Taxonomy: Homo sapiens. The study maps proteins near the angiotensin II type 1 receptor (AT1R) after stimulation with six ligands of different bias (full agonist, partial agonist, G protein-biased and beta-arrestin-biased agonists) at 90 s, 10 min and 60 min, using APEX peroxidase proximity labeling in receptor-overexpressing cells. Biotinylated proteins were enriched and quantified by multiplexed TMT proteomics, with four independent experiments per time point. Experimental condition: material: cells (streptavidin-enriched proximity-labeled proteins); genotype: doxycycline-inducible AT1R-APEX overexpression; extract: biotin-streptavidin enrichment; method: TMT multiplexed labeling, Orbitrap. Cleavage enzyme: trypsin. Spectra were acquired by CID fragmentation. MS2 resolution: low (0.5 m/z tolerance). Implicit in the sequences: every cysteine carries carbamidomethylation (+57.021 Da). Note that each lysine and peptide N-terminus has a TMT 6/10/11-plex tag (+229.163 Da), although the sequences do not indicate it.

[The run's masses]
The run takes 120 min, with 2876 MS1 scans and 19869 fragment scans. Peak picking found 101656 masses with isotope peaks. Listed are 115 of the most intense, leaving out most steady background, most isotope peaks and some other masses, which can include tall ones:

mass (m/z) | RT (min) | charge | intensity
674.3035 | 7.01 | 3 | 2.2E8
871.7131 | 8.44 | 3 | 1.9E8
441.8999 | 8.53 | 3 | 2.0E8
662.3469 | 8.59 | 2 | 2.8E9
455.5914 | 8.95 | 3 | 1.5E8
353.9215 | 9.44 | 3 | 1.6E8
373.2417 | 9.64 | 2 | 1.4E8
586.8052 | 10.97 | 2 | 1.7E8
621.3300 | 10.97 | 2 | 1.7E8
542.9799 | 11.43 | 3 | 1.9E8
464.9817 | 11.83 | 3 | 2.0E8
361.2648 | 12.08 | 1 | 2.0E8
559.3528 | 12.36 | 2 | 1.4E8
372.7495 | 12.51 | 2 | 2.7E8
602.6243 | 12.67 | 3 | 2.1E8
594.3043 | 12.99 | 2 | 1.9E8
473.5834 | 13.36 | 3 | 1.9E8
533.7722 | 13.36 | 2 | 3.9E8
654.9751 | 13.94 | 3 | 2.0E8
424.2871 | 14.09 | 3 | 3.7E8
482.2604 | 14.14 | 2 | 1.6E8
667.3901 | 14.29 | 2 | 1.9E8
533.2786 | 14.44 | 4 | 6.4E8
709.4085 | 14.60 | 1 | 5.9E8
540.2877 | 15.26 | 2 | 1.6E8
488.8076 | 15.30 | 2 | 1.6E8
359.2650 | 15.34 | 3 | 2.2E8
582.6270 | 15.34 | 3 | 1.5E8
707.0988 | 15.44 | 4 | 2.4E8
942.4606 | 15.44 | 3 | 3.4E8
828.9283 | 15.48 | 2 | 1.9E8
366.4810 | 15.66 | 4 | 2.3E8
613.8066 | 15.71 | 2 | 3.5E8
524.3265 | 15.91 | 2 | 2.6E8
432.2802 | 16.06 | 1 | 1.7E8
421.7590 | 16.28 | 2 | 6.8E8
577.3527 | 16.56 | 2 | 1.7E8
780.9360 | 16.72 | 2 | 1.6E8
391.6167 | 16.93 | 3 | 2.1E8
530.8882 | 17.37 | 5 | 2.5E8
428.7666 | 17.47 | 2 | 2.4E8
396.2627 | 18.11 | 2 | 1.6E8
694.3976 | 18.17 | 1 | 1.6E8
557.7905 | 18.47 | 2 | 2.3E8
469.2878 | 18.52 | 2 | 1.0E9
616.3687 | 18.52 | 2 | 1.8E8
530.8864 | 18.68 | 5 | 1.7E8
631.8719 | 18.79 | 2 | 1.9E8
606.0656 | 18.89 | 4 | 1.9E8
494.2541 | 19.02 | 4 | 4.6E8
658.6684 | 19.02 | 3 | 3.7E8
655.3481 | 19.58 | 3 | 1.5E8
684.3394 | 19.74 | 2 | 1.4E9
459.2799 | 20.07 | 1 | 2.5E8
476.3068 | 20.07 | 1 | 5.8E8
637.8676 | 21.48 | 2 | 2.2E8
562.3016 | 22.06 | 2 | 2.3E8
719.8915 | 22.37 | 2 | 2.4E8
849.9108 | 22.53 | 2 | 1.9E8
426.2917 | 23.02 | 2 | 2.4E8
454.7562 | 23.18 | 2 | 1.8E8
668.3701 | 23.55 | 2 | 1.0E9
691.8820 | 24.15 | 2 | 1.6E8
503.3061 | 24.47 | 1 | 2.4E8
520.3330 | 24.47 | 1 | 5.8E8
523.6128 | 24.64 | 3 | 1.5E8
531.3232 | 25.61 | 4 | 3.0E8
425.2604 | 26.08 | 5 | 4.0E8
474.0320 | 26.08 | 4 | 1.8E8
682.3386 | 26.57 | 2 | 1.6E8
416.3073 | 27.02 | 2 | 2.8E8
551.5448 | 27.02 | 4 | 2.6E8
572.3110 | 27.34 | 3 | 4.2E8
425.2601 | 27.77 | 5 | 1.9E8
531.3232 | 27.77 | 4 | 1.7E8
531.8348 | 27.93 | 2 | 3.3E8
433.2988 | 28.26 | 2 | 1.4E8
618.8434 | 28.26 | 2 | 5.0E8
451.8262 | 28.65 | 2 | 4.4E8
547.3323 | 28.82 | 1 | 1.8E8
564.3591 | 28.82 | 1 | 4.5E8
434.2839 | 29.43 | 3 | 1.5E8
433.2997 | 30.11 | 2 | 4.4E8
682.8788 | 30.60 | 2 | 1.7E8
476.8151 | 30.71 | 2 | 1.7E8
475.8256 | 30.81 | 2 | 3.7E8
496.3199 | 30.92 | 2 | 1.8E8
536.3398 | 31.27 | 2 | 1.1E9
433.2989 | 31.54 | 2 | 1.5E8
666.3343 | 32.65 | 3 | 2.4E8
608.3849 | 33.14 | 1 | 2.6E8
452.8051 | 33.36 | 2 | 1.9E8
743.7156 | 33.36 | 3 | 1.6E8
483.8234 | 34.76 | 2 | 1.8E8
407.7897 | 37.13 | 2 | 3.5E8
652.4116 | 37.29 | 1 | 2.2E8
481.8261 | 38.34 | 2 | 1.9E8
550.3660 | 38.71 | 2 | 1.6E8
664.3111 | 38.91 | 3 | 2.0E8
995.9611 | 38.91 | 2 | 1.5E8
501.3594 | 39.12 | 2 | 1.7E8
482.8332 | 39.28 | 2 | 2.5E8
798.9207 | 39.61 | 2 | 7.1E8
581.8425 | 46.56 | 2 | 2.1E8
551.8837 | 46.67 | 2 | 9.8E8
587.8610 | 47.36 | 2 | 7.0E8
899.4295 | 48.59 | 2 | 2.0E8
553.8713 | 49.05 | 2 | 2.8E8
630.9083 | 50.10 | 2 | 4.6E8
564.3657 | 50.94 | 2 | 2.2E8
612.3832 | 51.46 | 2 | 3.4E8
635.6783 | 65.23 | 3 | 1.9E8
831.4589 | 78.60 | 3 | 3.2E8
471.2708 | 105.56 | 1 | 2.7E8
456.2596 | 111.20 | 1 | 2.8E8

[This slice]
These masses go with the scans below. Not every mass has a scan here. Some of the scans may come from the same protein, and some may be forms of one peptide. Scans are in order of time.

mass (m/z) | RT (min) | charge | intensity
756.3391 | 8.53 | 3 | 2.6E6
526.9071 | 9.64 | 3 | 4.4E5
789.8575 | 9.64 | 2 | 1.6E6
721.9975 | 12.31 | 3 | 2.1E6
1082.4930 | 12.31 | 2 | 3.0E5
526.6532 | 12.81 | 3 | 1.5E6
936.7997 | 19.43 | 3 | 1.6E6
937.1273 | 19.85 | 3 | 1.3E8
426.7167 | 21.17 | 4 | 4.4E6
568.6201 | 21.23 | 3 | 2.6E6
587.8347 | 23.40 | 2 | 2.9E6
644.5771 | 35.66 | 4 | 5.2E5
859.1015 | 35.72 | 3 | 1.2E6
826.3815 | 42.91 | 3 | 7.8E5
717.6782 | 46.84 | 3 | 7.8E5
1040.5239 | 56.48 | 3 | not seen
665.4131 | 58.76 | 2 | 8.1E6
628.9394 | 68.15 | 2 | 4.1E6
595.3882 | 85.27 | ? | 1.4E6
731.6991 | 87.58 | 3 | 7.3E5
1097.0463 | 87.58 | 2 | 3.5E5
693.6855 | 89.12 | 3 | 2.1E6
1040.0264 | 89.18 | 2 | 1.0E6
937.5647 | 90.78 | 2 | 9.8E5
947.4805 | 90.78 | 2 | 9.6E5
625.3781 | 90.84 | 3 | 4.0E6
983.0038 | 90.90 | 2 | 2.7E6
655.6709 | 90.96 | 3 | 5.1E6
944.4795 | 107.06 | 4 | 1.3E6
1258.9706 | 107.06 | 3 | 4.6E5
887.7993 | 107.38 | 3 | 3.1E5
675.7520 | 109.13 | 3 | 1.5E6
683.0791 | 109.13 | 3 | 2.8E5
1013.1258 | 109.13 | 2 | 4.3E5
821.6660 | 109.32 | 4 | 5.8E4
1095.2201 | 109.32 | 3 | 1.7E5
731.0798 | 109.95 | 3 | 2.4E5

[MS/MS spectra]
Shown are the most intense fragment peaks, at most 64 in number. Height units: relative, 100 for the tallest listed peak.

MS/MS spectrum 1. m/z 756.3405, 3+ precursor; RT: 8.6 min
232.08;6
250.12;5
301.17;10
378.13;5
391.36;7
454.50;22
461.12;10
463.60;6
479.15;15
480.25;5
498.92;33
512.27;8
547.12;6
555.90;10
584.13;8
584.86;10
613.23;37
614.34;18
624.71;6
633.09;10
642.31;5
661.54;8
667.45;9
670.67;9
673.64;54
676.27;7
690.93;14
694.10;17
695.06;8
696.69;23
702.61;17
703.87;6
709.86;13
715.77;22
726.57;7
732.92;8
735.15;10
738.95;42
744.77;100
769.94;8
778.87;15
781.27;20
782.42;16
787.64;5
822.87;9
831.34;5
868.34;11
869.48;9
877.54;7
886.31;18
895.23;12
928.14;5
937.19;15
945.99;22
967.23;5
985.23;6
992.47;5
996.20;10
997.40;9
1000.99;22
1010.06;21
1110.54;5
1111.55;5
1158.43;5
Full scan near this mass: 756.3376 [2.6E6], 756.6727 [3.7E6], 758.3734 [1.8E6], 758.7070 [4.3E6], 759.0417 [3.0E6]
Assigned peaks:
mz,ion
613.23,b4
498.92,b9^2
781.27,b6
614.34,b4+i
694.10,y7
479.15,y5
895.23,b17^2
868.34,b7
555.90,b10^2
301.17,b1
461.12,y5-H2O
670.67,b13^2
512.27,b3
695.06,y7+i
584.13,b11^2
676.27,y7-H2O
232.08,y3-H2O
985.23,y10
378.13,y4
480.25,y5+i
967.23,y10-H2O
1110.54,b10
928.14,y9
250.12,y3
Plausible peptides:
1. APNTPASGANGDGSM[+15.9949]SQTQSGS (very high)
Protein: Protease 1 (P15636, Achromobacter lyticus), a common contaminant

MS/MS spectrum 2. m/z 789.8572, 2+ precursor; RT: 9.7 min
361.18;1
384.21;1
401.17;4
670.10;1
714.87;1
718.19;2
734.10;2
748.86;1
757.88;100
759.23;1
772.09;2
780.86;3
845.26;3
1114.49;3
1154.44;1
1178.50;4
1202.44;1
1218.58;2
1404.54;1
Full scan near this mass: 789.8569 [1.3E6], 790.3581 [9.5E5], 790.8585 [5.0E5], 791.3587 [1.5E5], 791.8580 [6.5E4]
Assigned peaks:
mz,ion
401.17,y3
1178.50,b10
780.86,p-H2O^2
361.18,b1
1404.54,b12
Plausible peptides:
1. MGPSGGEGM[+15.9949]EPER (high)
Protein: LIM and SH3 domain protein 1 (LASP1, Q14847)

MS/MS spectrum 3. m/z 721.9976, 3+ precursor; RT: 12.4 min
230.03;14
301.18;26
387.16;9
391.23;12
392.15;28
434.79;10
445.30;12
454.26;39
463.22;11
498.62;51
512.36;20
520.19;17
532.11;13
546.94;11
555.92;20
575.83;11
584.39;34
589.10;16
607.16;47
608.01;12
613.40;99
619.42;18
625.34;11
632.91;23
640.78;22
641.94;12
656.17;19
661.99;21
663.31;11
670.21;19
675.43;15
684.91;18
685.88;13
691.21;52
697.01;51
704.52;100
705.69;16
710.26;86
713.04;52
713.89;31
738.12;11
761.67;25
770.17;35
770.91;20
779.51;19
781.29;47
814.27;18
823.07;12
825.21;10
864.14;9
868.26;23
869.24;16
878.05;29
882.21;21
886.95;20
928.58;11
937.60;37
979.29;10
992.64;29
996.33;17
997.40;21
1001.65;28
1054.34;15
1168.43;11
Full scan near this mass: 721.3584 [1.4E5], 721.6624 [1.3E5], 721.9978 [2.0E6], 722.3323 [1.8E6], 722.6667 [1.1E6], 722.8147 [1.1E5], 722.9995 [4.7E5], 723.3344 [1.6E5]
Relative to scan 1, the neutral mass is about 103.03 Da lighter. The peaks in common include that scan's b1, b3, b4, b6, b7, b10^2, b11^2 and b13^2. Moved by the same mass: that scan's y9 to 825.21 (y8 here), y10 to 882.21 (y9 here).
Assigned peaks:
mz,ion
613.40,b4
710.26,b5
607.16,y6
781.29,b6
937.60,b18^2
770.17,b15-H2O^2
584.39,b11^2
1001.65,b19^2
392.15,y4
301.18,b1
632.91,b12-H2O^2
868.26,b7
882.21,y9
997.40,y10
886.95,b17^2
512.36,b3
555.92,b10^2
670.21,b13^2
779.51,b15^2
996.33,b9
520.19,y5
589.10,y6-H2O
869.24,b7+i
1054.34,y11
823.07,b16^2
608.01,y6+i
1168.43,y12
738.12,y7
825.21,y8
864.14,y9-H2O
Plausible peptides:
1. APNTPASGANGDGSMSQTQSG (very high)
Protein: Protease 1 (P15636, Achromobacter lyticus), a common contaminant

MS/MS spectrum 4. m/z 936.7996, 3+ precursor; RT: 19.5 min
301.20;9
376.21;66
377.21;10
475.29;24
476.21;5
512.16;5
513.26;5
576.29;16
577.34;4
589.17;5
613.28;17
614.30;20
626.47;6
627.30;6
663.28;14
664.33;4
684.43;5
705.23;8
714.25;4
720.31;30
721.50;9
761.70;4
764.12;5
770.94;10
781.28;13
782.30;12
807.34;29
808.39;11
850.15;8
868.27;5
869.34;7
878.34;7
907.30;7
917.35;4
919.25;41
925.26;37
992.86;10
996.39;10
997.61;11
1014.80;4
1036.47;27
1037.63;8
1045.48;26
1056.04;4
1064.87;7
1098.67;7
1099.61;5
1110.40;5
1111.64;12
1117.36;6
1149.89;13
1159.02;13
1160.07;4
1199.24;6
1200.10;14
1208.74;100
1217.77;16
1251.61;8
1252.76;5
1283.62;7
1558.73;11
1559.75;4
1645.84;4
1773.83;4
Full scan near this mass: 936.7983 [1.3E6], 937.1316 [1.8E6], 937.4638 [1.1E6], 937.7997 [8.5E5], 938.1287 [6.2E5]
Against scan 3, the neutral mass is about 644.41 Da heavier. Shared peaks include that scan's b1, b3, b4, b6, b7 and b9. Moved by the same mass: that scan's y4 to 1036.47 (y8 here), y6 to 1251.61 (y10 here).
Assigned peaks:
mz,ion
376.21,y1
925.26,b8
720.31,y5
807.34,y6
1036.47,y8
475.29,y2
613.28,b4
576.29,y3
663.28,y4
781.28,b6
1159.02,b23-NH3^2 or b23-H2O^2
808.39,y6+i
992.86,b19-H2O^2 or b19-NH3^2
996.39,b9
377.21,y1+i
721.50,y5+i
301.20,b1
705.23,b14-H2O^2 or b14-NH3^2
1251.61,y10
1037.63,y8+i
1098.67,y21^2
1117.36,b22^2
868.27,b7
1252.76,y10+i
512.16,b3
476.21,y2+i
1110.40,b10
577.34,y3+i
664.33,y4+i
714.25,b14^2
917.35,y7-H2O
Plausible peptides:
1. APNTPASGANGDGSMSQTQSGSTVK (very high)
Protein: Protease 1 (P15636, Achromobacter lyticus), a common contaminant

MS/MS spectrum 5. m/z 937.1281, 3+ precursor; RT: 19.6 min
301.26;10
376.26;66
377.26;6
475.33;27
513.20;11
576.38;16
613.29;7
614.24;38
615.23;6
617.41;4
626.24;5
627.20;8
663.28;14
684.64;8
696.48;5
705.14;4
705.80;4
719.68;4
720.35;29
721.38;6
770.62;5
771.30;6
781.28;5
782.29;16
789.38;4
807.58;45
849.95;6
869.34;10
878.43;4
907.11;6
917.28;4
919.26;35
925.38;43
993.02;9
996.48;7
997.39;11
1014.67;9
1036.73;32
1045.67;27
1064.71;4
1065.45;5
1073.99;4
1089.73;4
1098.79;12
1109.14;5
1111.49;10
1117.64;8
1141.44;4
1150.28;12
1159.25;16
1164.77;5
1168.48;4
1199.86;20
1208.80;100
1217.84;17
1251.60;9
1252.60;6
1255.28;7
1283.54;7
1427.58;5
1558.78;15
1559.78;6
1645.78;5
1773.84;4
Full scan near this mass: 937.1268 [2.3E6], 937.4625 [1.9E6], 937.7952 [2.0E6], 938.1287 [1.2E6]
Relative to scan 4, this peptide measures about 0.99 Da heavier. Recurring here: scan 4's y1, y2, y3, y4, y5, y6, y10 and y21^2.
Assigned peaks:
mz,ion
1208.80,b24-H2O^2
376.26,y1
807.58,y6
614.24,b4
1036.73,y8 or b20-H2O^2
720.35,y5
1045.67,b20^2
475.33,y2
1217.84,b24^2
576.38,y3
782.29,b6
1159.25,b23-H2O^2
1558.78,b15
663.28,y4
1098.79,y21^2
997.39,b9
513.20,b3
1111.49,b10
301.26,b1
869.34,b7
993.02,b19-H2O^2
1251.60,y10
1014.67,y19^2
1117.64,b22^2
1283.54,b12
1255.28,y24^2
721.38,y5+i
849.95,y15^2
907.11,y16^2
1559.78,b15+i
377.26,y1+i
1252.60,y10+i
615.23,b4+i
1427.58,b14
1164.77,y9
626.24,y10^2
1645.78,b16
789.38,y6-H2O
1168.48,b11
1773.84,b17
878.43,b17-H2O^2
1073.99,b21^2
Plausible peptides:
1. APN[+0.9840]TPASGANGDGSMSQTQSGSTVK (moderate)
2. APNTPASGAN[+0.9840]GDGSMSQTQSGSTVK (very low)
Protein: Protease 1 (P15636, Achromobacter lyticus), a common contaminant

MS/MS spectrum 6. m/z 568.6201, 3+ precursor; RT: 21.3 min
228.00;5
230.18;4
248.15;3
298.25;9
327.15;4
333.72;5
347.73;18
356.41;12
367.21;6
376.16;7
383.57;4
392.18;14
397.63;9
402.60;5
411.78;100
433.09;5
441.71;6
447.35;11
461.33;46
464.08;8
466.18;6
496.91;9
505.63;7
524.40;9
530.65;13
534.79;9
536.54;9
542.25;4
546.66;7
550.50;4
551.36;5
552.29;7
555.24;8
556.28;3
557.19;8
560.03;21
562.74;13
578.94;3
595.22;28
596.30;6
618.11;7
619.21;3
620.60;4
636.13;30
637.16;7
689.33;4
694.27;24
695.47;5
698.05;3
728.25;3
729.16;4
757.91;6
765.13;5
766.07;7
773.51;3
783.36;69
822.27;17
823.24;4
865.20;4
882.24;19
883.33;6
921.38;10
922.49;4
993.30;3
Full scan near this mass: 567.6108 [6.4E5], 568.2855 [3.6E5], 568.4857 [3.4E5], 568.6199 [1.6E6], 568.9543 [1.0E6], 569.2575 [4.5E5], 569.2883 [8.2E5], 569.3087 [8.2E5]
Assigned peaks:
mz,ion
411.78,b5^2
783.36,y7
461.33,b6^2
636.13,y6
595.22,b3
694.27,b4
882.24,y8
347.73,b4^2
822.27,b5
392.18,y7^2
562.74,p-H2O^3
921.38,b6
298.25,b3^2
534.79,b7^2
555.24,y10^2
464.08,y4
637.16,y6+i
618.11,y6-H2O
757.91,b11^2
441.71,y8^2
883.33,y8+i
367.21,b1
466.18,b2
596.30,b3+i
689.33,b10^2
327.15,y3
823.24,b5+i
922.49,b6+i
619.21,y6-H2O+i
993.30,y9-NH3
Plausible peptides:
1. HVEVQVFGDHHGN (very high)
Protein: Methylcrotonoyl-CoA carboxylase subunit alpha, mitochondrial (MCCC1, Q96RQ3)

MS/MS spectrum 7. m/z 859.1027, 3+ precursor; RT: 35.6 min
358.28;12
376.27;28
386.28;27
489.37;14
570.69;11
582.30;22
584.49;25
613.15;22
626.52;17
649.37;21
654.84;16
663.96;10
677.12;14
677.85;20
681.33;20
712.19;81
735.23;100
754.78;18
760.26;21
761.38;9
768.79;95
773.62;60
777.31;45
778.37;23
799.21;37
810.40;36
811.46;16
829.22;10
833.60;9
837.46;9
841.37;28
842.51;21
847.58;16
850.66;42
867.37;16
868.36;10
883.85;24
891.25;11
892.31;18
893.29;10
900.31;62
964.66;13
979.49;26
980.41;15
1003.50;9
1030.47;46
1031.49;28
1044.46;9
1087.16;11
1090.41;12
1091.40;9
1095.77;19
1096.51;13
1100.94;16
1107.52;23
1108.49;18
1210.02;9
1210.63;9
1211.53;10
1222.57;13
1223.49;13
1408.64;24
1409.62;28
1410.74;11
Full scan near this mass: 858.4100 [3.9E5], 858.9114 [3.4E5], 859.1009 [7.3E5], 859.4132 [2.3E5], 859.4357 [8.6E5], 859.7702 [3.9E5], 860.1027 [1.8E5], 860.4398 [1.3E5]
Assigned peaks:
mz,ion
735.23,b12^2
900.31,b15^2
773.62,y11^2
1030.47,b8
777.31,y4
799.21,b13^2
810.40,b6
1031.49,b8+i
376.27,y1
386.28,b2
979.49,y6
584.49,b9^2
883.85,y13^2
1408.64,y10
1107.52,y7
778.37,y4+i
582.30,b4
649.37,y3
677.85,b11^2
681.33,b5
1095.77,y17^2
892.31,y5
1108.49,y7+i
867.37,b7
811.46,b6+i
1100.94,b18^2
980.41,y6+i
489.37,y2
1222.57,y8
358.28,a2 or y1-H2O
868.36,b7+i
893.29,y5+i
1044.46,b17^2
833.60,b14-H2O^2
Plausible peptides:
1. GVPVVEGYHGEDQSDQCLK (very high)
Protein: Methylcrotonoyl-CoA carboxylase subunit alpha, mitochondrial (MCCC1, Q96RQ3)

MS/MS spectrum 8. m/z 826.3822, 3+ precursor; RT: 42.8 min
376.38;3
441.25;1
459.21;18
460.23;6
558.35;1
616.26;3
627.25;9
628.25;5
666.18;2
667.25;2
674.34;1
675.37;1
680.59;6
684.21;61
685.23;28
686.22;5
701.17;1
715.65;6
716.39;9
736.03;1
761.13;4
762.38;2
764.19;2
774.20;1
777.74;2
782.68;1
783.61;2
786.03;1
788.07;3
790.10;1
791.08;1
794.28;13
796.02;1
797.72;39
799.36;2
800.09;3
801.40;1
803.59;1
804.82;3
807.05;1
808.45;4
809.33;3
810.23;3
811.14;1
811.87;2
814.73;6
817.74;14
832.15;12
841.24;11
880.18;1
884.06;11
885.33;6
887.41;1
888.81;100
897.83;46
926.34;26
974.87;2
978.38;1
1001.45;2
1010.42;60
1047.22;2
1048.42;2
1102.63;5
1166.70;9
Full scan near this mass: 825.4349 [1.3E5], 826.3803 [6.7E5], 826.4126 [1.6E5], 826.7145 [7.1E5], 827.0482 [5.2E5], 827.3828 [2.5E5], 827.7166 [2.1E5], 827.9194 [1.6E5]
Assigned peaks:
mz,ion
888.81,b14-H2O^2 or b14-NH3^2
684.21,y7
1010.42,b17^2
897.83,b14^2
797.72,b12^2
685.23,y7+i
926.34,b15^2
459.21,y4
841.24,b13^2
627.25,y6
680.59,b10^2
715.65,b11^2
885.33,a6
460.23,y4+i
628.25,y6+i
Plausible peptides:
1. NSMHVDMADEAYSIGPAPSQQ (very high)
Protein: Methylcrotonoyl-CoA carboxylase subunit alpha, mitochondrial (MCCC1, Q96RQ3)

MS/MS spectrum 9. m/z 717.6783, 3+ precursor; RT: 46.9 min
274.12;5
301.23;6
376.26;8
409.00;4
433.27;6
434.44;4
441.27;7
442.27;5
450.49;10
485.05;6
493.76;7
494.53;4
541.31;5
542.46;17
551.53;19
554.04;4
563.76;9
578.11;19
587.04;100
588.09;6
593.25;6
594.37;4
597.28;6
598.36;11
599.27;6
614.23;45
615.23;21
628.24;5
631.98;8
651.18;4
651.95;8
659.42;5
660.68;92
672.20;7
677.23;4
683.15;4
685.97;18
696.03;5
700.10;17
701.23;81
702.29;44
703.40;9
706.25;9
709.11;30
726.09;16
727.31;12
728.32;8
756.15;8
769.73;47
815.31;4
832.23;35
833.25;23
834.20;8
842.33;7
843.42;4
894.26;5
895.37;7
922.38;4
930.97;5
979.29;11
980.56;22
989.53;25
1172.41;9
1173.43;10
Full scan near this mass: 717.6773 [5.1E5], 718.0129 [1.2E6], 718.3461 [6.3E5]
Assigned peaks:
mz,ion
587.04,b10^2
660.68,b11^2
701.23,y6
769.73,b13^2
614.23,y5
702.29,y6+i
832.23,y7
833.25,y7+i
615.23,y5+i
551.53,b9^2
726.09,b12^2
979.29,y8
598.36,b4
1172.41,b10
842.33,b6
301.23,b1
485.05,b3
597.28,y5-NH3
599.27,b4+i
274.12,y2
843.42,b6+i
815.31,y7-NH3
651.18,b11-H2O^2
683.15,y6-H2O
Plausible peptides:
1. APSLEDGSDAFMSPQDVR (very high)
Protein: Large neutral amino acids transporter small subunit 3 (SLC43A1, O75387)

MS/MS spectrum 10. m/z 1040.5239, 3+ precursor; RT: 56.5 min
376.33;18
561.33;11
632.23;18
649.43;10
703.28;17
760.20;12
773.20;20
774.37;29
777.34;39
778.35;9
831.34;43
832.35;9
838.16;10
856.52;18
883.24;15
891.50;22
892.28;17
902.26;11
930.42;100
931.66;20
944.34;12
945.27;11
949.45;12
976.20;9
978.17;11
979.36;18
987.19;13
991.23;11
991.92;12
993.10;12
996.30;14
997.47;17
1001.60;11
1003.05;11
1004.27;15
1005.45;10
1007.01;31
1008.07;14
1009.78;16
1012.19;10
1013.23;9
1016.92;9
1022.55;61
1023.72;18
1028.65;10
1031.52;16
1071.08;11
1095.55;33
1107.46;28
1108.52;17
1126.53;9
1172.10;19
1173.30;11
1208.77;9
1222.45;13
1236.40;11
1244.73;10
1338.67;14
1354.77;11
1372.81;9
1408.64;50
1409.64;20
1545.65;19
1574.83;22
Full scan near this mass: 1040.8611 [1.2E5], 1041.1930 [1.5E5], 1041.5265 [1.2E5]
Compared with scan 7, the neutral mass is about 544.26 Da heavier. Shared peaks include scan 7's y3, y4, y6, y7, y8, y10 and y17^2. Moved by the same mass, divided by the ion's charge: that scan's b2 to 930.42 (b8 here), b4 to 1126.53 (b10 here), b6 to 1354.77 (b12 here), b8 to 1574.83 (b14 here), b9^2 to 856.52 (b15^2 here).
Assigned peaks:
mz,ion
930.42,b8
1408.64,y10
831.34,b7
777.34,y4
1095.55,y17^2
1007.01,b18^2
774.37,b6
1107.46,y7
1574.83,b14
1409.64,y10+i
1545.65,y11
1172.10,b21^2
979.36,y6
856.52,b15^2
703.28,b5
997.47,y15^2
883.24,y13^2
1222.45,y8
949.45,b17^2
1071.08,b19^2
1354.77,b12
561.33,b3
649.43,y3
1244.73,y21^2
832.35,b7+i
1126.53,b10
778.35,y4+i
1372.81,b24^2
Plausible peptides:
1. SIMAAAGVPVVEGYHGEDQSDQCLK (very high)
Protein: Methylcrotonoyl-CoA carboxylase subunit alpha, mitochondrial (MCCC1, Q96RQ3)

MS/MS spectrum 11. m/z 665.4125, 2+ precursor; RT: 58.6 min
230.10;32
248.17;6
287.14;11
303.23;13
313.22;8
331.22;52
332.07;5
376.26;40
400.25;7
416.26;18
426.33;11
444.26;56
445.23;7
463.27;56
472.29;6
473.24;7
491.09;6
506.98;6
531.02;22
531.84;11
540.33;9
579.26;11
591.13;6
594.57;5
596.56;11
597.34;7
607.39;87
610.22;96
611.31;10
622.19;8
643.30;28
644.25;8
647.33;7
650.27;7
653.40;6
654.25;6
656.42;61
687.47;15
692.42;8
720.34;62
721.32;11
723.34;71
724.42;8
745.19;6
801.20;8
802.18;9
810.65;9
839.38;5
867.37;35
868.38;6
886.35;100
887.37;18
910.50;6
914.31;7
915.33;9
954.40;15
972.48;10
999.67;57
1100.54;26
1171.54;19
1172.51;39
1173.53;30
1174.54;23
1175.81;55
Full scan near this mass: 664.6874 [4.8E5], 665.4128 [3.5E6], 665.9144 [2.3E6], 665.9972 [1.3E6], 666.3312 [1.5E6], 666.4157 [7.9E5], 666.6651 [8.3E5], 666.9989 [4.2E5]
Assigned peaks:
mz,ion
886.35,y5
610.22,y3
607.39,b3
723.34,y4
720.34,b4
656.42,p-H2O^2
999.67,y6
463.27,y2
444.26,b2
331.22,b1
376.26,y1
867.37,b5
416.26,a2
887.37,y5+i
954.40,b6
303.23,a1
426.33,b2-H2O
579.26,a3
721.32,b4+i
611.31,y3+i
692.42,a4
724.42,y4+i
839.38,a5
Plausible peptides:
1. TIYLFSK (very high)
Protein: Methylcrotonoyl-CoA carboxylase subunit alpha, mitochondrial (MCCC1, Q96RQ3)

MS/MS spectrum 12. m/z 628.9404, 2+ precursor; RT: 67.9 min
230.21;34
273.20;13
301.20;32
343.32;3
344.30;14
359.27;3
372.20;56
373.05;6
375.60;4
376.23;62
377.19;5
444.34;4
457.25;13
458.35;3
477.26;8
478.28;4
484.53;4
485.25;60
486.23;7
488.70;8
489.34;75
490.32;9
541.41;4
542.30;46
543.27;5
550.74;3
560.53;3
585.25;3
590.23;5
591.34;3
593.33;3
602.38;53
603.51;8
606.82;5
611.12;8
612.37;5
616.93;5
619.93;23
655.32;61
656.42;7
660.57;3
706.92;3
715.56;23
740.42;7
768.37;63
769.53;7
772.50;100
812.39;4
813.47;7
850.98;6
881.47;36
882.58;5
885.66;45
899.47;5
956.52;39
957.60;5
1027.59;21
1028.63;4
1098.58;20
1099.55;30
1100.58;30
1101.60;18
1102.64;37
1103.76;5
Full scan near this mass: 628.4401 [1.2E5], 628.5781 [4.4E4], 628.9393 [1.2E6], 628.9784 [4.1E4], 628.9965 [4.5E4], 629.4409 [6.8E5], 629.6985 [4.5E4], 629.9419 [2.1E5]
Assigned peaks:
mz,ion
772.50,y5
489.34,y2
768.37,b6
376.23,y1
655.32,b5
485.25,b3
372.20,b2
602.38,y3
542.30,b4
885.66,y6
956.52,y7
881.47,b7
301.20,b1
619.93,p-H2O^2
715.56,y4
344.30,a2
273.20,a1
457.25,a3
490.32,y2+i
603.51,y3+i
656.42,b5+i
769.53,b6+i
486.23,b3+i
373.05,b2+i
957.60,y7+i
543.27,b4+i
882.58,b7+i
377.19,y1+i
359.27,y1-NH3
Plausible peptides:
1. AALGLILK (very high)
Protein: Methylcrotonoyl-CoA carboxylase subunit alpha, mitochondrial (MCCC1, Q96RQ3)

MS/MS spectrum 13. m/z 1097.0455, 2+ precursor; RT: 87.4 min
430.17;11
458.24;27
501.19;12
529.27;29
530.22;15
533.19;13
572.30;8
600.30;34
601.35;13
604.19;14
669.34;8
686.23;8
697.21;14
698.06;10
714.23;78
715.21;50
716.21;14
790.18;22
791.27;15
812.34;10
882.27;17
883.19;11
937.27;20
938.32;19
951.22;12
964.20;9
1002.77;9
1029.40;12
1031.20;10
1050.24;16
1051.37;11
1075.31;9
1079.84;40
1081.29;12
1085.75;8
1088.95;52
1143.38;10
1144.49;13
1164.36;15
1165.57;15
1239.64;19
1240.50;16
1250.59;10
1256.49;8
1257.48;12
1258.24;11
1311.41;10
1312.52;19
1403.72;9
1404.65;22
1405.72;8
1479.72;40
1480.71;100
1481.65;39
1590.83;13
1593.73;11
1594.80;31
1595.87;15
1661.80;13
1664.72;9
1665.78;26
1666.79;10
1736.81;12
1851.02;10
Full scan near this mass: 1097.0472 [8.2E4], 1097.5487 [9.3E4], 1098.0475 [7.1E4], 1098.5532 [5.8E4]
Assigned peaks:
mz,ion
714.23,b5
1088.95,p-NH3^2
1479.72,y12
600.30,b4
529.27,b3
458.24,b2
790.18,y6
937.27,y7
1239.64,b10-NH3
882.27,b7
1240.50,b10-NH3+i
1050.24,y8
1164.36,y9
604.19,y5
697.21,b5-NH3
601.35,b4+i
533.19,y4
501.19,a3
1029.40,b8
1593.73,y13
1051.37,y8+i
430.17,a2
883.19,b7+i
1311.41,y10
1143.38,b9
1403.72,b11
1664.72,y14
1256.49,b10
572.30,a4
686.23,a5
Plausible peptides:
1. NNAANPAFNLFWAGWDR (very high)
Protein: Protease 1 (P15636, Achromobacter lyticus), a common contaminant

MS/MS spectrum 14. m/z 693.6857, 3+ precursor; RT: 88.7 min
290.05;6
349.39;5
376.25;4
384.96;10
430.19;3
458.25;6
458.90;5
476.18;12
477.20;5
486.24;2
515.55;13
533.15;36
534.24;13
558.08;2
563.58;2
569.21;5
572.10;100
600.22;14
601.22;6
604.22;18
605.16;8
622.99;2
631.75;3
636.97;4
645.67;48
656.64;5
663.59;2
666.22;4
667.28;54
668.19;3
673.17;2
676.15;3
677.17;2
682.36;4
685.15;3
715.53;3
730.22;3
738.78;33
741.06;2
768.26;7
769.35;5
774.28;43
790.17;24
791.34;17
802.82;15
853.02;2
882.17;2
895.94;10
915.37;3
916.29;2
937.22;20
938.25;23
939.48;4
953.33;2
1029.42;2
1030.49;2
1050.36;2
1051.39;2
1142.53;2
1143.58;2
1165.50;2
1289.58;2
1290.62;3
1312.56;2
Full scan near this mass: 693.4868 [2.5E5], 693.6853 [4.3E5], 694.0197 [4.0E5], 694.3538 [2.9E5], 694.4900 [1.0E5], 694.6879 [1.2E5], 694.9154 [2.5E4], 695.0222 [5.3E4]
Against scan 13, this peptide measures about 114.04 Da lighter. Shared peaks include scan 13's y4, y5, y6, y7 and y8. Shifted by that mass: scan 13's b4 to 486.24 (b3 here), b5 to 600.22 (b4 here), b7 to 768.26 (b6 here), b8 to 915.37 (b7 here), b9 to 1029.42 (b8 here).
Assigned peaks:
mz,ion
572.10,b9^2
645.67,b10^2
774.28,b12^2
533.15,y4
738.78,b11^2
790.17,y6
937.22,y7
604.22,y5
802.82,b13^2
600.22,b4
534.24,y4+i
515.55,b8^2
476.18,y3
895.94,b14^2
384.96,b6^2
605.16,y5+i
768.26,b6
601.22,b4+i
290.05,y2
477.20,y3+i
915.37,b7
1029.42,b8
916.29,b7+i
1142.53,b9
1289.58,b10
486.24,b3
1050.36,y8
Plausible peptides:
1. NAANPAFNLFWAGWDR (very high)
Protein: Protease 1 (P15636, Achromobacter lyticus), a common contaminant

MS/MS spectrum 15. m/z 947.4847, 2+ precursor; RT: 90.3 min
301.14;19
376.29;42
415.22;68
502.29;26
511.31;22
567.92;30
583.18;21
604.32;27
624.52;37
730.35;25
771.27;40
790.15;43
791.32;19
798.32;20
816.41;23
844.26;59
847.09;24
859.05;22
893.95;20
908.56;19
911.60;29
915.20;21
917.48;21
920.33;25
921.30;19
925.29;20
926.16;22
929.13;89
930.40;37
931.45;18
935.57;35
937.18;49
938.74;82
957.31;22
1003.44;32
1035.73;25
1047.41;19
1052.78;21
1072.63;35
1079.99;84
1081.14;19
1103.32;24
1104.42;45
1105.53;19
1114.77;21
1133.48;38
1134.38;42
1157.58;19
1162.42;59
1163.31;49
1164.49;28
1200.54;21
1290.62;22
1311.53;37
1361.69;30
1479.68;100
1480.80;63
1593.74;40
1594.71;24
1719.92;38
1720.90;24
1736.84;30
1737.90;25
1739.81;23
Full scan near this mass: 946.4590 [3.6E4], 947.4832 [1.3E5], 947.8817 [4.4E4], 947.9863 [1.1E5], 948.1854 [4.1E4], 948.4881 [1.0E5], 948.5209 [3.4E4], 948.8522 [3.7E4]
Compared with scan 14, the neutral mass is about 185.08 Da lighter. Shared peaks include that scan's y5, y6 and y7. Shifted by that mass: scan 14's b3 to 301.14 (b1 here), b4 to 415.22 (b2 here), b6 to 583.18 (b4 here), b7 to 730.35 (b5 here), b8 to 844.26 (b6 here).
Assigned peaks:
mz,ion
1479.68,y12
938.74,p-H2O^2
415.22,b2
1480.80,y12+i
844.26,b6
937.18,y7
1104.42,b8
790.15,y6
1593.74,y13
1719.92,b13
1311.53,y10
1361.69,b10
604.32,y5
730.35,b5
920.33,y7-NH3
1720.90,b13+i
1594.71,y13+i
816.41,a6
1290.62,b9
957.31,b7
583.18,b4
1105.53,b8+i
791.32,y6+i
301.14,b1
Plausible peptides:
1. ANPAFNLFWAGWDR (very high)
Protein: Protease 1 (P15636, Achromobacter lyticus), a common contaminant

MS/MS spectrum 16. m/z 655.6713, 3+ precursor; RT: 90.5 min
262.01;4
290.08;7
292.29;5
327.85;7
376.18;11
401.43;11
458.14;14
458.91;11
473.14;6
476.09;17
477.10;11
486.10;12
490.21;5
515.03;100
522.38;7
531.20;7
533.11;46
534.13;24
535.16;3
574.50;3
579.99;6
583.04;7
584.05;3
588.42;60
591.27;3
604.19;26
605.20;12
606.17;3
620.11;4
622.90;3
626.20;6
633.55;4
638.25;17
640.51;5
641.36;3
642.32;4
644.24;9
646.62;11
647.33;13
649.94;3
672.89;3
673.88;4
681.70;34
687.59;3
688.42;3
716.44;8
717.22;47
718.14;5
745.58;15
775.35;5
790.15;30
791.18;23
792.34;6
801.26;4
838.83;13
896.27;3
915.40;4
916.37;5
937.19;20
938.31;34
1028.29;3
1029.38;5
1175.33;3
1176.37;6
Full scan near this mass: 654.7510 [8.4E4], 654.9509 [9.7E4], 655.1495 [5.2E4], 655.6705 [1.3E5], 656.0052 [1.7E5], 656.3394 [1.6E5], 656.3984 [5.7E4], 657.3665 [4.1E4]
Compared with scan 15, this peptide measures about 71.04 Da heavier. Shared peaks include that scan's y5, y6 and y7. Shifted by that mass: scan 15's b2 to 486.10 (b3 here), b5 to 801.26 (b6 here), b6 to 915.40 (b7 here).
Assigned peaks:
mz,ion
515.03,b8^2
588.42,b9^2
717.22,b11^2
533.11,y4
681.70,b10^2
790.15,y6
604.19,y5
937.19,y7
476.09,y3
745.58,b12^2
458.14,a3 or b7^2
838.83,b13^2
647.33,y10-H2O^2
605.20,y5+i
486.10,b3
290.08,y2
626.20,a5
915.40,b7
801.26,b6
Plausible peptides:
1. AANPAFNLFWAGWDR (very high)
Protein: Protease 1 (P15636, Achromobacter lyticus), a common contaminant

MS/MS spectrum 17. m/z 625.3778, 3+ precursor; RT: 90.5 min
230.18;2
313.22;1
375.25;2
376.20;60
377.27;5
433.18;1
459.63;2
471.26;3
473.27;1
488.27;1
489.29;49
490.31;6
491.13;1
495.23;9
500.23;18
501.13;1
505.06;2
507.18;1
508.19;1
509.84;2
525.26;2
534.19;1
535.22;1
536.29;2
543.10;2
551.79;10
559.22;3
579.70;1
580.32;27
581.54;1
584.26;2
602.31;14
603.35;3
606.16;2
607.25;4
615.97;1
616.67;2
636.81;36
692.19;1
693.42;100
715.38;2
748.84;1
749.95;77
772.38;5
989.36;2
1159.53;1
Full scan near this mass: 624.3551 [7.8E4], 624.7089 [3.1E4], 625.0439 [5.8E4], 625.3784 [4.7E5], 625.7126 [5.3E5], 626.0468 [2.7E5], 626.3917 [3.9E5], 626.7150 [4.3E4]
Compared with scan 12, the neutral mass is about 617.25 Da heavier. Recurring here: scan 12's y1, y2, y3, y4 and y5. Moved by the same mass: that scan's b2 to 989.36 (b7 here), b4 to 1159.53 (b9 here).
Assigned peaks:
mz,ion
693.42,b11^2
749.95,b12^2
376.20,y1
489.29,y2
636.81,b10^2
580.32,b9^2
602.31,y3
551.79,b8^2
495.23,b7^2
490.31,y2+i
377.27,y1+i
772.38,y5
559.22,b3
471.26,y2-H2O
603.35,y3+i
715.38,y4
584.26,y3-H2O
459.63,b6^2
989.36,b7
1159.53,b9
Plausible peptides:
1. ESLCQAALGLILK (very high)
Protein: Methylcrotonoyl-CoA carboxylase subunit alpha, mitochondrial (MCCC1, Q96RQ3)

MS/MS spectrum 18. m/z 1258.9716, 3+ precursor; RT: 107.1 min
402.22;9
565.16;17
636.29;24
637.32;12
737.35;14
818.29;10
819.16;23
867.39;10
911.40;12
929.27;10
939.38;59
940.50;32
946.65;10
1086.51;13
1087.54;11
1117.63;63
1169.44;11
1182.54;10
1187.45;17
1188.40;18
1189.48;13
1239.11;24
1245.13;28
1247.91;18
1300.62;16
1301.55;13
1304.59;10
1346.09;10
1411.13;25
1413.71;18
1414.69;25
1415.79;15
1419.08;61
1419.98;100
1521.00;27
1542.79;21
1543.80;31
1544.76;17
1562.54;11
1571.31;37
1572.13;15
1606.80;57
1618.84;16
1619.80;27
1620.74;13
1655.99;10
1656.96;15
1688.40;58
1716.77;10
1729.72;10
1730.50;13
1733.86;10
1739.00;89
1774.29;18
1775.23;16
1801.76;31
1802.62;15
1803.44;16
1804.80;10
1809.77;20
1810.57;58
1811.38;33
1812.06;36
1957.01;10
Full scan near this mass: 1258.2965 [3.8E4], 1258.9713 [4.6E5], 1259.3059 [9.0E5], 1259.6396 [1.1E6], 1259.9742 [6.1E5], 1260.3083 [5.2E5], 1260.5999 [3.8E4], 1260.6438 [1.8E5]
Assigned peaks:
mz,ion
1419.08,y24^2
939.38,b7
940.50,b7+i
1543.80,b26^2
636.29,b4
1542.79,b12
1413.71,b11
565.16,b3
1187.45,b9
1300.62,b10
737.35,b5
1086.51,b8
1301.55,b10+i
637.32,b4+i
911.40,y15^2 or a7
1087.54,b8+i
1169.44,b9-H2O
946.65,y16^2 or y7
1655.99,b13
818.29,y13^2
402.22,b2
Plausible peptides:
1. ATYATSDFTLLELNNAANPAFNLFWAGWDRR (high)
Protein: Protease 1 (P15636, Achromobacter lyticus), a common contaminant

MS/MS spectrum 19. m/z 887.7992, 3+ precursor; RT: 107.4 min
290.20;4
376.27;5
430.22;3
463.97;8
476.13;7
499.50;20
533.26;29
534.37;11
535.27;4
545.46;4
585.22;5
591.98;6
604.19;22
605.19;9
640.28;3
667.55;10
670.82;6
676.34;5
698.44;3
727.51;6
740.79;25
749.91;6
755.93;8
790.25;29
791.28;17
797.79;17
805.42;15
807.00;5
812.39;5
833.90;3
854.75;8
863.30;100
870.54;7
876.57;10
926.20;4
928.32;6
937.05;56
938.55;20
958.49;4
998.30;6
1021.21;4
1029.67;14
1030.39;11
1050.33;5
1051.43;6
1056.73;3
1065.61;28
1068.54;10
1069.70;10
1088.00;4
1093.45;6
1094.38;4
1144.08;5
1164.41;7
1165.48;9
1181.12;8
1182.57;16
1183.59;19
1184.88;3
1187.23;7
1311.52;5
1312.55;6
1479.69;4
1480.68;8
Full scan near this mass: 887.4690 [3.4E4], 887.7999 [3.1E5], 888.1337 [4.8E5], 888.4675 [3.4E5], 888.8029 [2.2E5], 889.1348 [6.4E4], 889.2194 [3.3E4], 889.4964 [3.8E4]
Relative to scan 13, the neutral mass is about 468.30 Da heavier. Shared peaks include that scan's y4, y5, y6, y8, y9 and y10. Moved by the same mass: that scan's b4 to 1068.54 (b8 here), b5 to 1182.57 (b9 here).
Assigned peaks:
mz,ion
863.30,b14^2
533.26,y4
790.25,y6
740.79,y12^2 or b12-H2O^2
604.19,y5
499.50,b7^2
791.28,y6+i
1182.57,b9
1029.67,b16^2
534.37,y4+i
1030.39,y18-NH3^2 or y18-H2O^2
1068.54,b8
605.19,y5+i
1165.48,b9-NH3
1480.68,b12-NH3
476.13,y3
1164.41,y9
1051.43,b8-NH3
1093.45,b18^2
812.39,b5
1050.33,y8
585.22,b3
1311.52,y10
290.20,y2
640.28,b10^2
698.44,b4
Plausible peptides:
1. LLELNNAANPAFNLFWAGWDR (very high)
Protein: Protease 1 (P15636, Achromobacter lyticus), a common contaminant

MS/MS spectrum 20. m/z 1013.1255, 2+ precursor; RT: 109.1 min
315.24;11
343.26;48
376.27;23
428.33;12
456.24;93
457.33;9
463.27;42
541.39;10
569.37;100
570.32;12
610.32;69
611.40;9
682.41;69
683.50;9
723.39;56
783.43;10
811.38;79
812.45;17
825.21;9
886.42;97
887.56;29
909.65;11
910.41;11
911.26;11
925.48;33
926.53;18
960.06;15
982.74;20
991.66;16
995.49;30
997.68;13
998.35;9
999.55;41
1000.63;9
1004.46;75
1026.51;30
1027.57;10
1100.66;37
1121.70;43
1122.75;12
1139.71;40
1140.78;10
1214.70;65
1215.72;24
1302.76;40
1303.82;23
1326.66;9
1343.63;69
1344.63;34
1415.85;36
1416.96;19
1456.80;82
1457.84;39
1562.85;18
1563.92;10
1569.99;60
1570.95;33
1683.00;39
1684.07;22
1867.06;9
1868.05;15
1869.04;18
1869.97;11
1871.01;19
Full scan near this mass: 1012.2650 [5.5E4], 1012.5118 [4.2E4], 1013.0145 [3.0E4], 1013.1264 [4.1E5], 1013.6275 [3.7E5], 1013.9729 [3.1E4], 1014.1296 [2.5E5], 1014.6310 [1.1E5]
Compared with scan 11, this peptide measures about 695.43 Da heavier. The peaks in common include scan 11's y1, y2, y3, y4, y5 and y6. Shifted by that mass: that scan's b1 to 1026.51 (b7 here), b2 to 1139.71 (b8 here), b3 to 1302.76 (b9 here), b4 to 1415.85 (b10 here), b5 to 1562.85 (b11 here).
Assigned peaks:
mz,ion
569.37,b3
886.42,y5
456.24,b2
1456.80,y10
811.38,b5
1004.46,p-H2O^2
682.41,b4
610.32,y3
1343.63,y9
1214.70,y8
1569.99,y11
723.39,y4
343.26,b1
1121.70,b8-H2O
463.27,y2
999.55,y6
1302.76,b9
1139.71,b8
1457.84,y10+i
1683.00,y12
1100.66,y7
1415.85,b10
1344.63,y9+i
1570.95,y11+i
925.48,b6
1026.51,b7
887.56,y5+i
1215.72,y8+i
376.27,y1
1303.82,b9+i
1684.07,y12+i
1416.96,b10+i
1562.85,b11
926.53,b6+i
812.45,b5+i
428.33,a2
570.32,b3+i
1122.75,b8-H2O+i
315.24,a1
1140.78,b8+i
541.39,a3
1563.92,b11+i
783.43,a5
1027.57,b7+i
457.33,b2+i
611.40,y3+i
683.50,b4+i
1326.66,y9-NH3
1000.63,y6+i
Plausible peptides:
1. LIILENTIYLFSK (very high)
Protein: Methylcrotonoyl-CoA carboxylase subunit alpha, mitochondrial (MCCC1, Q96RQ3)

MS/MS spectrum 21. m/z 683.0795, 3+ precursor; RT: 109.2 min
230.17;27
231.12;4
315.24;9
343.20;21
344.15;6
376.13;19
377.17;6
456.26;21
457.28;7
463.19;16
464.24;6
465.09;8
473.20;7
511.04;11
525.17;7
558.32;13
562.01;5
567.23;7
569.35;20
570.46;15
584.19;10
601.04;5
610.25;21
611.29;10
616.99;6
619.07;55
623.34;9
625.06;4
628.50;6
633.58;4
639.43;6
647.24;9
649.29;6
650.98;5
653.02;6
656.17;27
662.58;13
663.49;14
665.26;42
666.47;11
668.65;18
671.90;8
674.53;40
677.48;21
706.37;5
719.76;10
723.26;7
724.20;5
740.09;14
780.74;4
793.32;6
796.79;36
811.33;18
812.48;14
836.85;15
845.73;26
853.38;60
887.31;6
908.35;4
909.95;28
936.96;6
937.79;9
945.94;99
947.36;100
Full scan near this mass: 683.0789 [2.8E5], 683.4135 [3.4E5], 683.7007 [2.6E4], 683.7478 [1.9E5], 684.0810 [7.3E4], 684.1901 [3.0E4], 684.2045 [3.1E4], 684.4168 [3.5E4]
Assigned peaks: none made
Plausible peptides: none found

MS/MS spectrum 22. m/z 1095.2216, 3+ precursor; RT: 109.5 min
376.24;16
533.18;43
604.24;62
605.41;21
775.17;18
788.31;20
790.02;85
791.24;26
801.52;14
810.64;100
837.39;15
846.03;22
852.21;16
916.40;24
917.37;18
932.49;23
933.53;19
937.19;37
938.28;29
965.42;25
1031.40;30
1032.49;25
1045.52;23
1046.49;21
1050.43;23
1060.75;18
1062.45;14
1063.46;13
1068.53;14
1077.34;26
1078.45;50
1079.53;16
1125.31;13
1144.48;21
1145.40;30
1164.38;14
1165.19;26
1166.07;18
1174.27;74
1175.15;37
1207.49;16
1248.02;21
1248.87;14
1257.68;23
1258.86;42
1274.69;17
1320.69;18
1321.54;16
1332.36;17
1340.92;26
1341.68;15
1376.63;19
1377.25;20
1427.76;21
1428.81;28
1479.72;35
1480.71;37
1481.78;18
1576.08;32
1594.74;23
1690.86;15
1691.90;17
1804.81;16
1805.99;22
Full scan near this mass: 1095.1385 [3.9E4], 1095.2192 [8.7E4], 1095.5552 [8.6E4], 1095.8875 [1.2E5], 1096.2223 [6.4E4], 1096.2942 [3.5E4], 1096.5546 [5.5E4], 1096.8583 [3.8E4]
Compared with scan 19, this peptide measures about 622.27 Da heavier. Shared peaks include scan 19's y4, y6, y8 and y9. Shifted by that mass, divided by the ion's charge: scan 19's b3 to 1207.49 (b9 here), b4 to 1320.69 (b10 here), b7^2 to 810.64 (b13^2 here), b8 to 1690.86 (b14 here), b9 to 1804.81 (b15 here).
Assigned peaks:
mz,ion
810.64,b13^2
790.02,y6
1174.27,b20^2
604.24,y5 or b4
1078.45,b8
533.18,y4
937.19,y7
1480.71,y12+i
1479.72,y12
1165.19,b20-H2O^2
1340.92,y23^2 or b22^2
965.42,b7
916.40,y16-H2O^2
1050.43,y8
846.03,b14^2
1805.99,b15+i
1248.02,b21^2
788.31,y13-H2O^2
1376.63,b23^2
1320.69,b10
1060.75,b18^2
1691.90,b14+i
1321.54,b10+i
376.24,b5^2
1207.49,b9
852.21,b6
1804.81,b15
1079.53,b8+i
1690.86,b14
1164.38,y9
801.52,b13-H2O^2
Plausible peptides:
1. ATSDFTLLELNNAANPAFNLFWAGWDR (very high)
Protein: Protease 1 (P15636, Achromobacter lyticus), a common contaminant

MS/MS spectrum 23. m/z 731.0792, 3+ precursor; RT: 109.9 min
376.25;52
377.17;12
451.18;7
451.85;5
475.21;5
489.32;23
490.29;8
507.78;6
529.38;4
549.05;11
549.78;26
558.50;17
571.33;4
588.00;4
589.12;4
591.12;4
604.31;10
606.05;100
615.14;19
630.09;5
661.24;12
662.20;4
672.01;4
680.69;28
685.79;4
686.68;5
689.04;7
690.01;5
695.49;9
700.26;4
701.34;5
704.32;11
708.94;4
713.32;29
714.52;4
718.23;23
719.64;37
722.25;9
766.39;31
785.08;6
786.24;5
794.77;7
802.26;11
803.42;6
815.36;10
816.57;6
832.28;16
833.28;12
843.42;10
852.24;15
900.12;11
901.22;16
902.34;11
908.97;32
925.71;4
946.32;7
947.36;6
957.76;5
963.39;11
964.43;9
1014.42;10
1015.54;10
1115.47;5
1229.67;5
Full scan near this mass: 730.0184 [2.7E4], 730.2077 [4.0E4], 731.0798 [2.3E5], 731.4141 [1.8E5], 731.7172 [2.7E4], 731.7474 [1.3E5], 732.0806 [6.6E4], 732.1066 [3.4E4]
Assigned peaks:
mz,ion
376.25,y1
908.97,b15^2
766.39,b12^2
680.69,b10^2
489.32,y2
718.23,y5
615.14,b9^2
558.50,b8^2
832.28,y6
901.22,b6
852.24,b14^2
377.17,y1+i
661.24,y4
902.34,b6+i
802.26,b5
963.39,y7
1014.42,b7
604.31,y3
815.36,y6-NH3
695.49,y11^2
490.29,y2+i
946.32,y7-NH3
803.42,b5+i
1115.47,b8
701.34,y5-NH3
662.20,y4+i
700.26,y5-H2O
Plausible peptides:
1. DALCLVLTIMNGGDLK (low)
2. DALCLVLTLMNGGDLK (low)
Protein: G protein-coupled receptor kinase 4 (GRK4, P32298) (or a close relative)

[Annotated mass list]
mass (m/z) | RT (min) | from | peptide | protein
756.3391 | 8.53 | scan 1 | APNTPASGANGDGSM[+15.9949]SQTQSGS | Protease 1 (P15636) of Achromobacter lyticus, a contaminant
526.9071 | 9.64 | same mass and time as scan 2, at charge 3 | MGPSGGEGM[+15.9949]EPER | LASP1
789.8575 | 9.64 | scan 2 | MGPSGGEGM[+15.9949]EPER | LASP1
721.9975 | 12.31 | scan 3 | APNTPASGANGDGSMSQTQSG | Protease 1 (P15636) of Achromobacter lyticus, a contaminant
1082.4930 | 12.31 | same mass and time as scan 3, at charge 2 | APNTPASGANGDGSMSQTQSG | Protease 1 (P15636) of Achromobacter lyticus, a contaminant
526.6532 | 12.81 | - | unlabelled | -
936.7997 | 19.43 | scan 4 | APNTPASGANGDGSMSQTQSGSTVK | Protease 1 (P15636) of Achromobacter lyticus, a contaminant
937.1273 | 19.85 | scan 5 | APN[+0.9840]TPASGANGDGSMSQTQSGSTVK (site uncertain) | Protease 1 (P15636) of Achromobacter lyticus, a contaminant
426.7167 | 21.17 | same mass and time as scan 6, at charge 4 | HVEVQVFGDHHGN | MCCC1
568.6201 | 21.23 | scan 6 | HVEVQVFGDHHGN | MCCC1
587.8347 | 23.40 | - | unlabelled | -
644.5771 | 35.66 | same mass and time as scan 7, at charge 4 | GVPVVEGYHGEDQSDQCLK | MCCC1
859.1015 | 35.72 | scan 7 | GVPVVEGYHGEDQSDQCLK | MCCC1
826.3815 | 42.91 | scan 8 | NSMHVDMADEAYSIGPAPSQQ | MCCC1
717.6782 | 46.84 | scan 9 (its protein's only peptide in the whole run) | APSLEDGSDAFMSPQDVR | SLC43A1 (rests on one peptide)
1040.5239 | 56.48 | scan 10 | SIMAAAGVPVVEGYHGEDQSDQCLK | MCCC1
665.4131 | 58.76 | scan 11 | TIYLFSK | MCCC1
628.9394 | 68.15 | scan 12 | AALGLILK | MCCC1
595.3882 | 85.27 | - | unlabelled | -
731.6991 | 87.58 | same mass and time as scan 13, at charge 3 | NNAANPAFNLFWAGWDR | Protease 1 (P15636) of Achromobacter lyticus, a contaminant
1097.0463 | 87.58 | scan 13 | NNAANPAFNLFWAGWDR | Protease 1 (P15636) of Achromobacter lyticus, a contaminant
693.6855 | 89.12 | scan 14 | NAANPAFNLFWAGWDR | Protease 1 (P15636) of Achromobacter lyticus, a contaminant
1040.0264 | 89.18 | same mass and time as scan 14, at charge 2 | NAANPAFNLFWAGWDR | Protease 1 (P15636) of Achromobacter lyticus, a contaminant
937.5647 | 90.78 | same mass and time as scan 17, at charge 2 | ESLCQAALGLILK | MCCC1
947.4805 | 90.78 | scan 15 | ANPAFNLFWAGWDR | Protease 1 (P15636) of Achromobacter lyticus, a contaminant
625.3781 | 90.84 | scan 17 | ESLCQAALGLILK | MCCC1
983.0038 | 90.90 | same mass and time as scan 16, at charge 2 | AANPAFNLFWAGWDR | Protease 1 (P15636) of Achromobacter lyticus, a contaminant
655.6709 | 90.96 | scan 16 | AANPAFNLFWAGWDR | Protease 1 (P15636) of Achromobacter lyticus, a contaminant
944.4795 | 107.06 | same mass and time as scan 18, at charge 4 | ATYATSDFTLLELNNAANPAFNLFWAGWDRR | Protease 1 (P15636) of Achromobacter lyticus, a contaminant
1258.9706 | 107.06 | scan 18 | ATYATSDFTLLELNNAANPAFNLFWAGWDRR | Protease 1 (P15636) of Achromobacter lyticus, a contaminant
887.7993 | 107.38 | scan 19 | LLELNNAANPAFNLFWAGWDR | Protease 1 (P15636) of Achromobacter lyticus, a contaminant
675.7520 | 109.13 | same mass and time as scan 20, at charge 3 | LIILENTIYLFSK | MCCC1
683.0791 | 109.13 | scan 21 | unlabelled | -
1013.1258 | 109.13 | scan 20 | LIILENTIYLFSK | MCCC1
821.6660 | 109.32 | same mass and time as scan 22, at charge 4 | ATSDFTLLELNNAANPAFNLFWAGWDR | Protease 1 (P15636) of Achromobacter lyticus, a contaminant
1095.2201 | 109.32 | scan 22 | ATSDFTLLELNNAANPAFNLFWAGWDR | Protease 1 (P15636) of Achromobacter lyticus, a contaminant
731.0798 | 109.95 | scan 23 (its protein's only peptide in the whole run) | DALCLVLTIMNGGDLK (I or L uncertain) | GRK4 (or a close relative) (rests on one peptide)

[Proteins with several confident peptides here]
- Scans 1, 3, 4, 5, 13, 14, 15, 16, 18, 19 and 22: 10 peptides of Protease 1 (P15636, Achromobacter lyticus), a common contaminant. These scans cover residues 287-342 of its 653 residues.
- Scans 6, 7, 8, 10, 11, 12, 17 and 20: 8 peptides of Methylcrotonoyl-CoA carboxylase subunit alpha, mitochondrial (MCCC1, Q96RQ3). These scans cover residues 85-105, 168-192, 255-267, 506-518 and 611-623 of its 725 residues.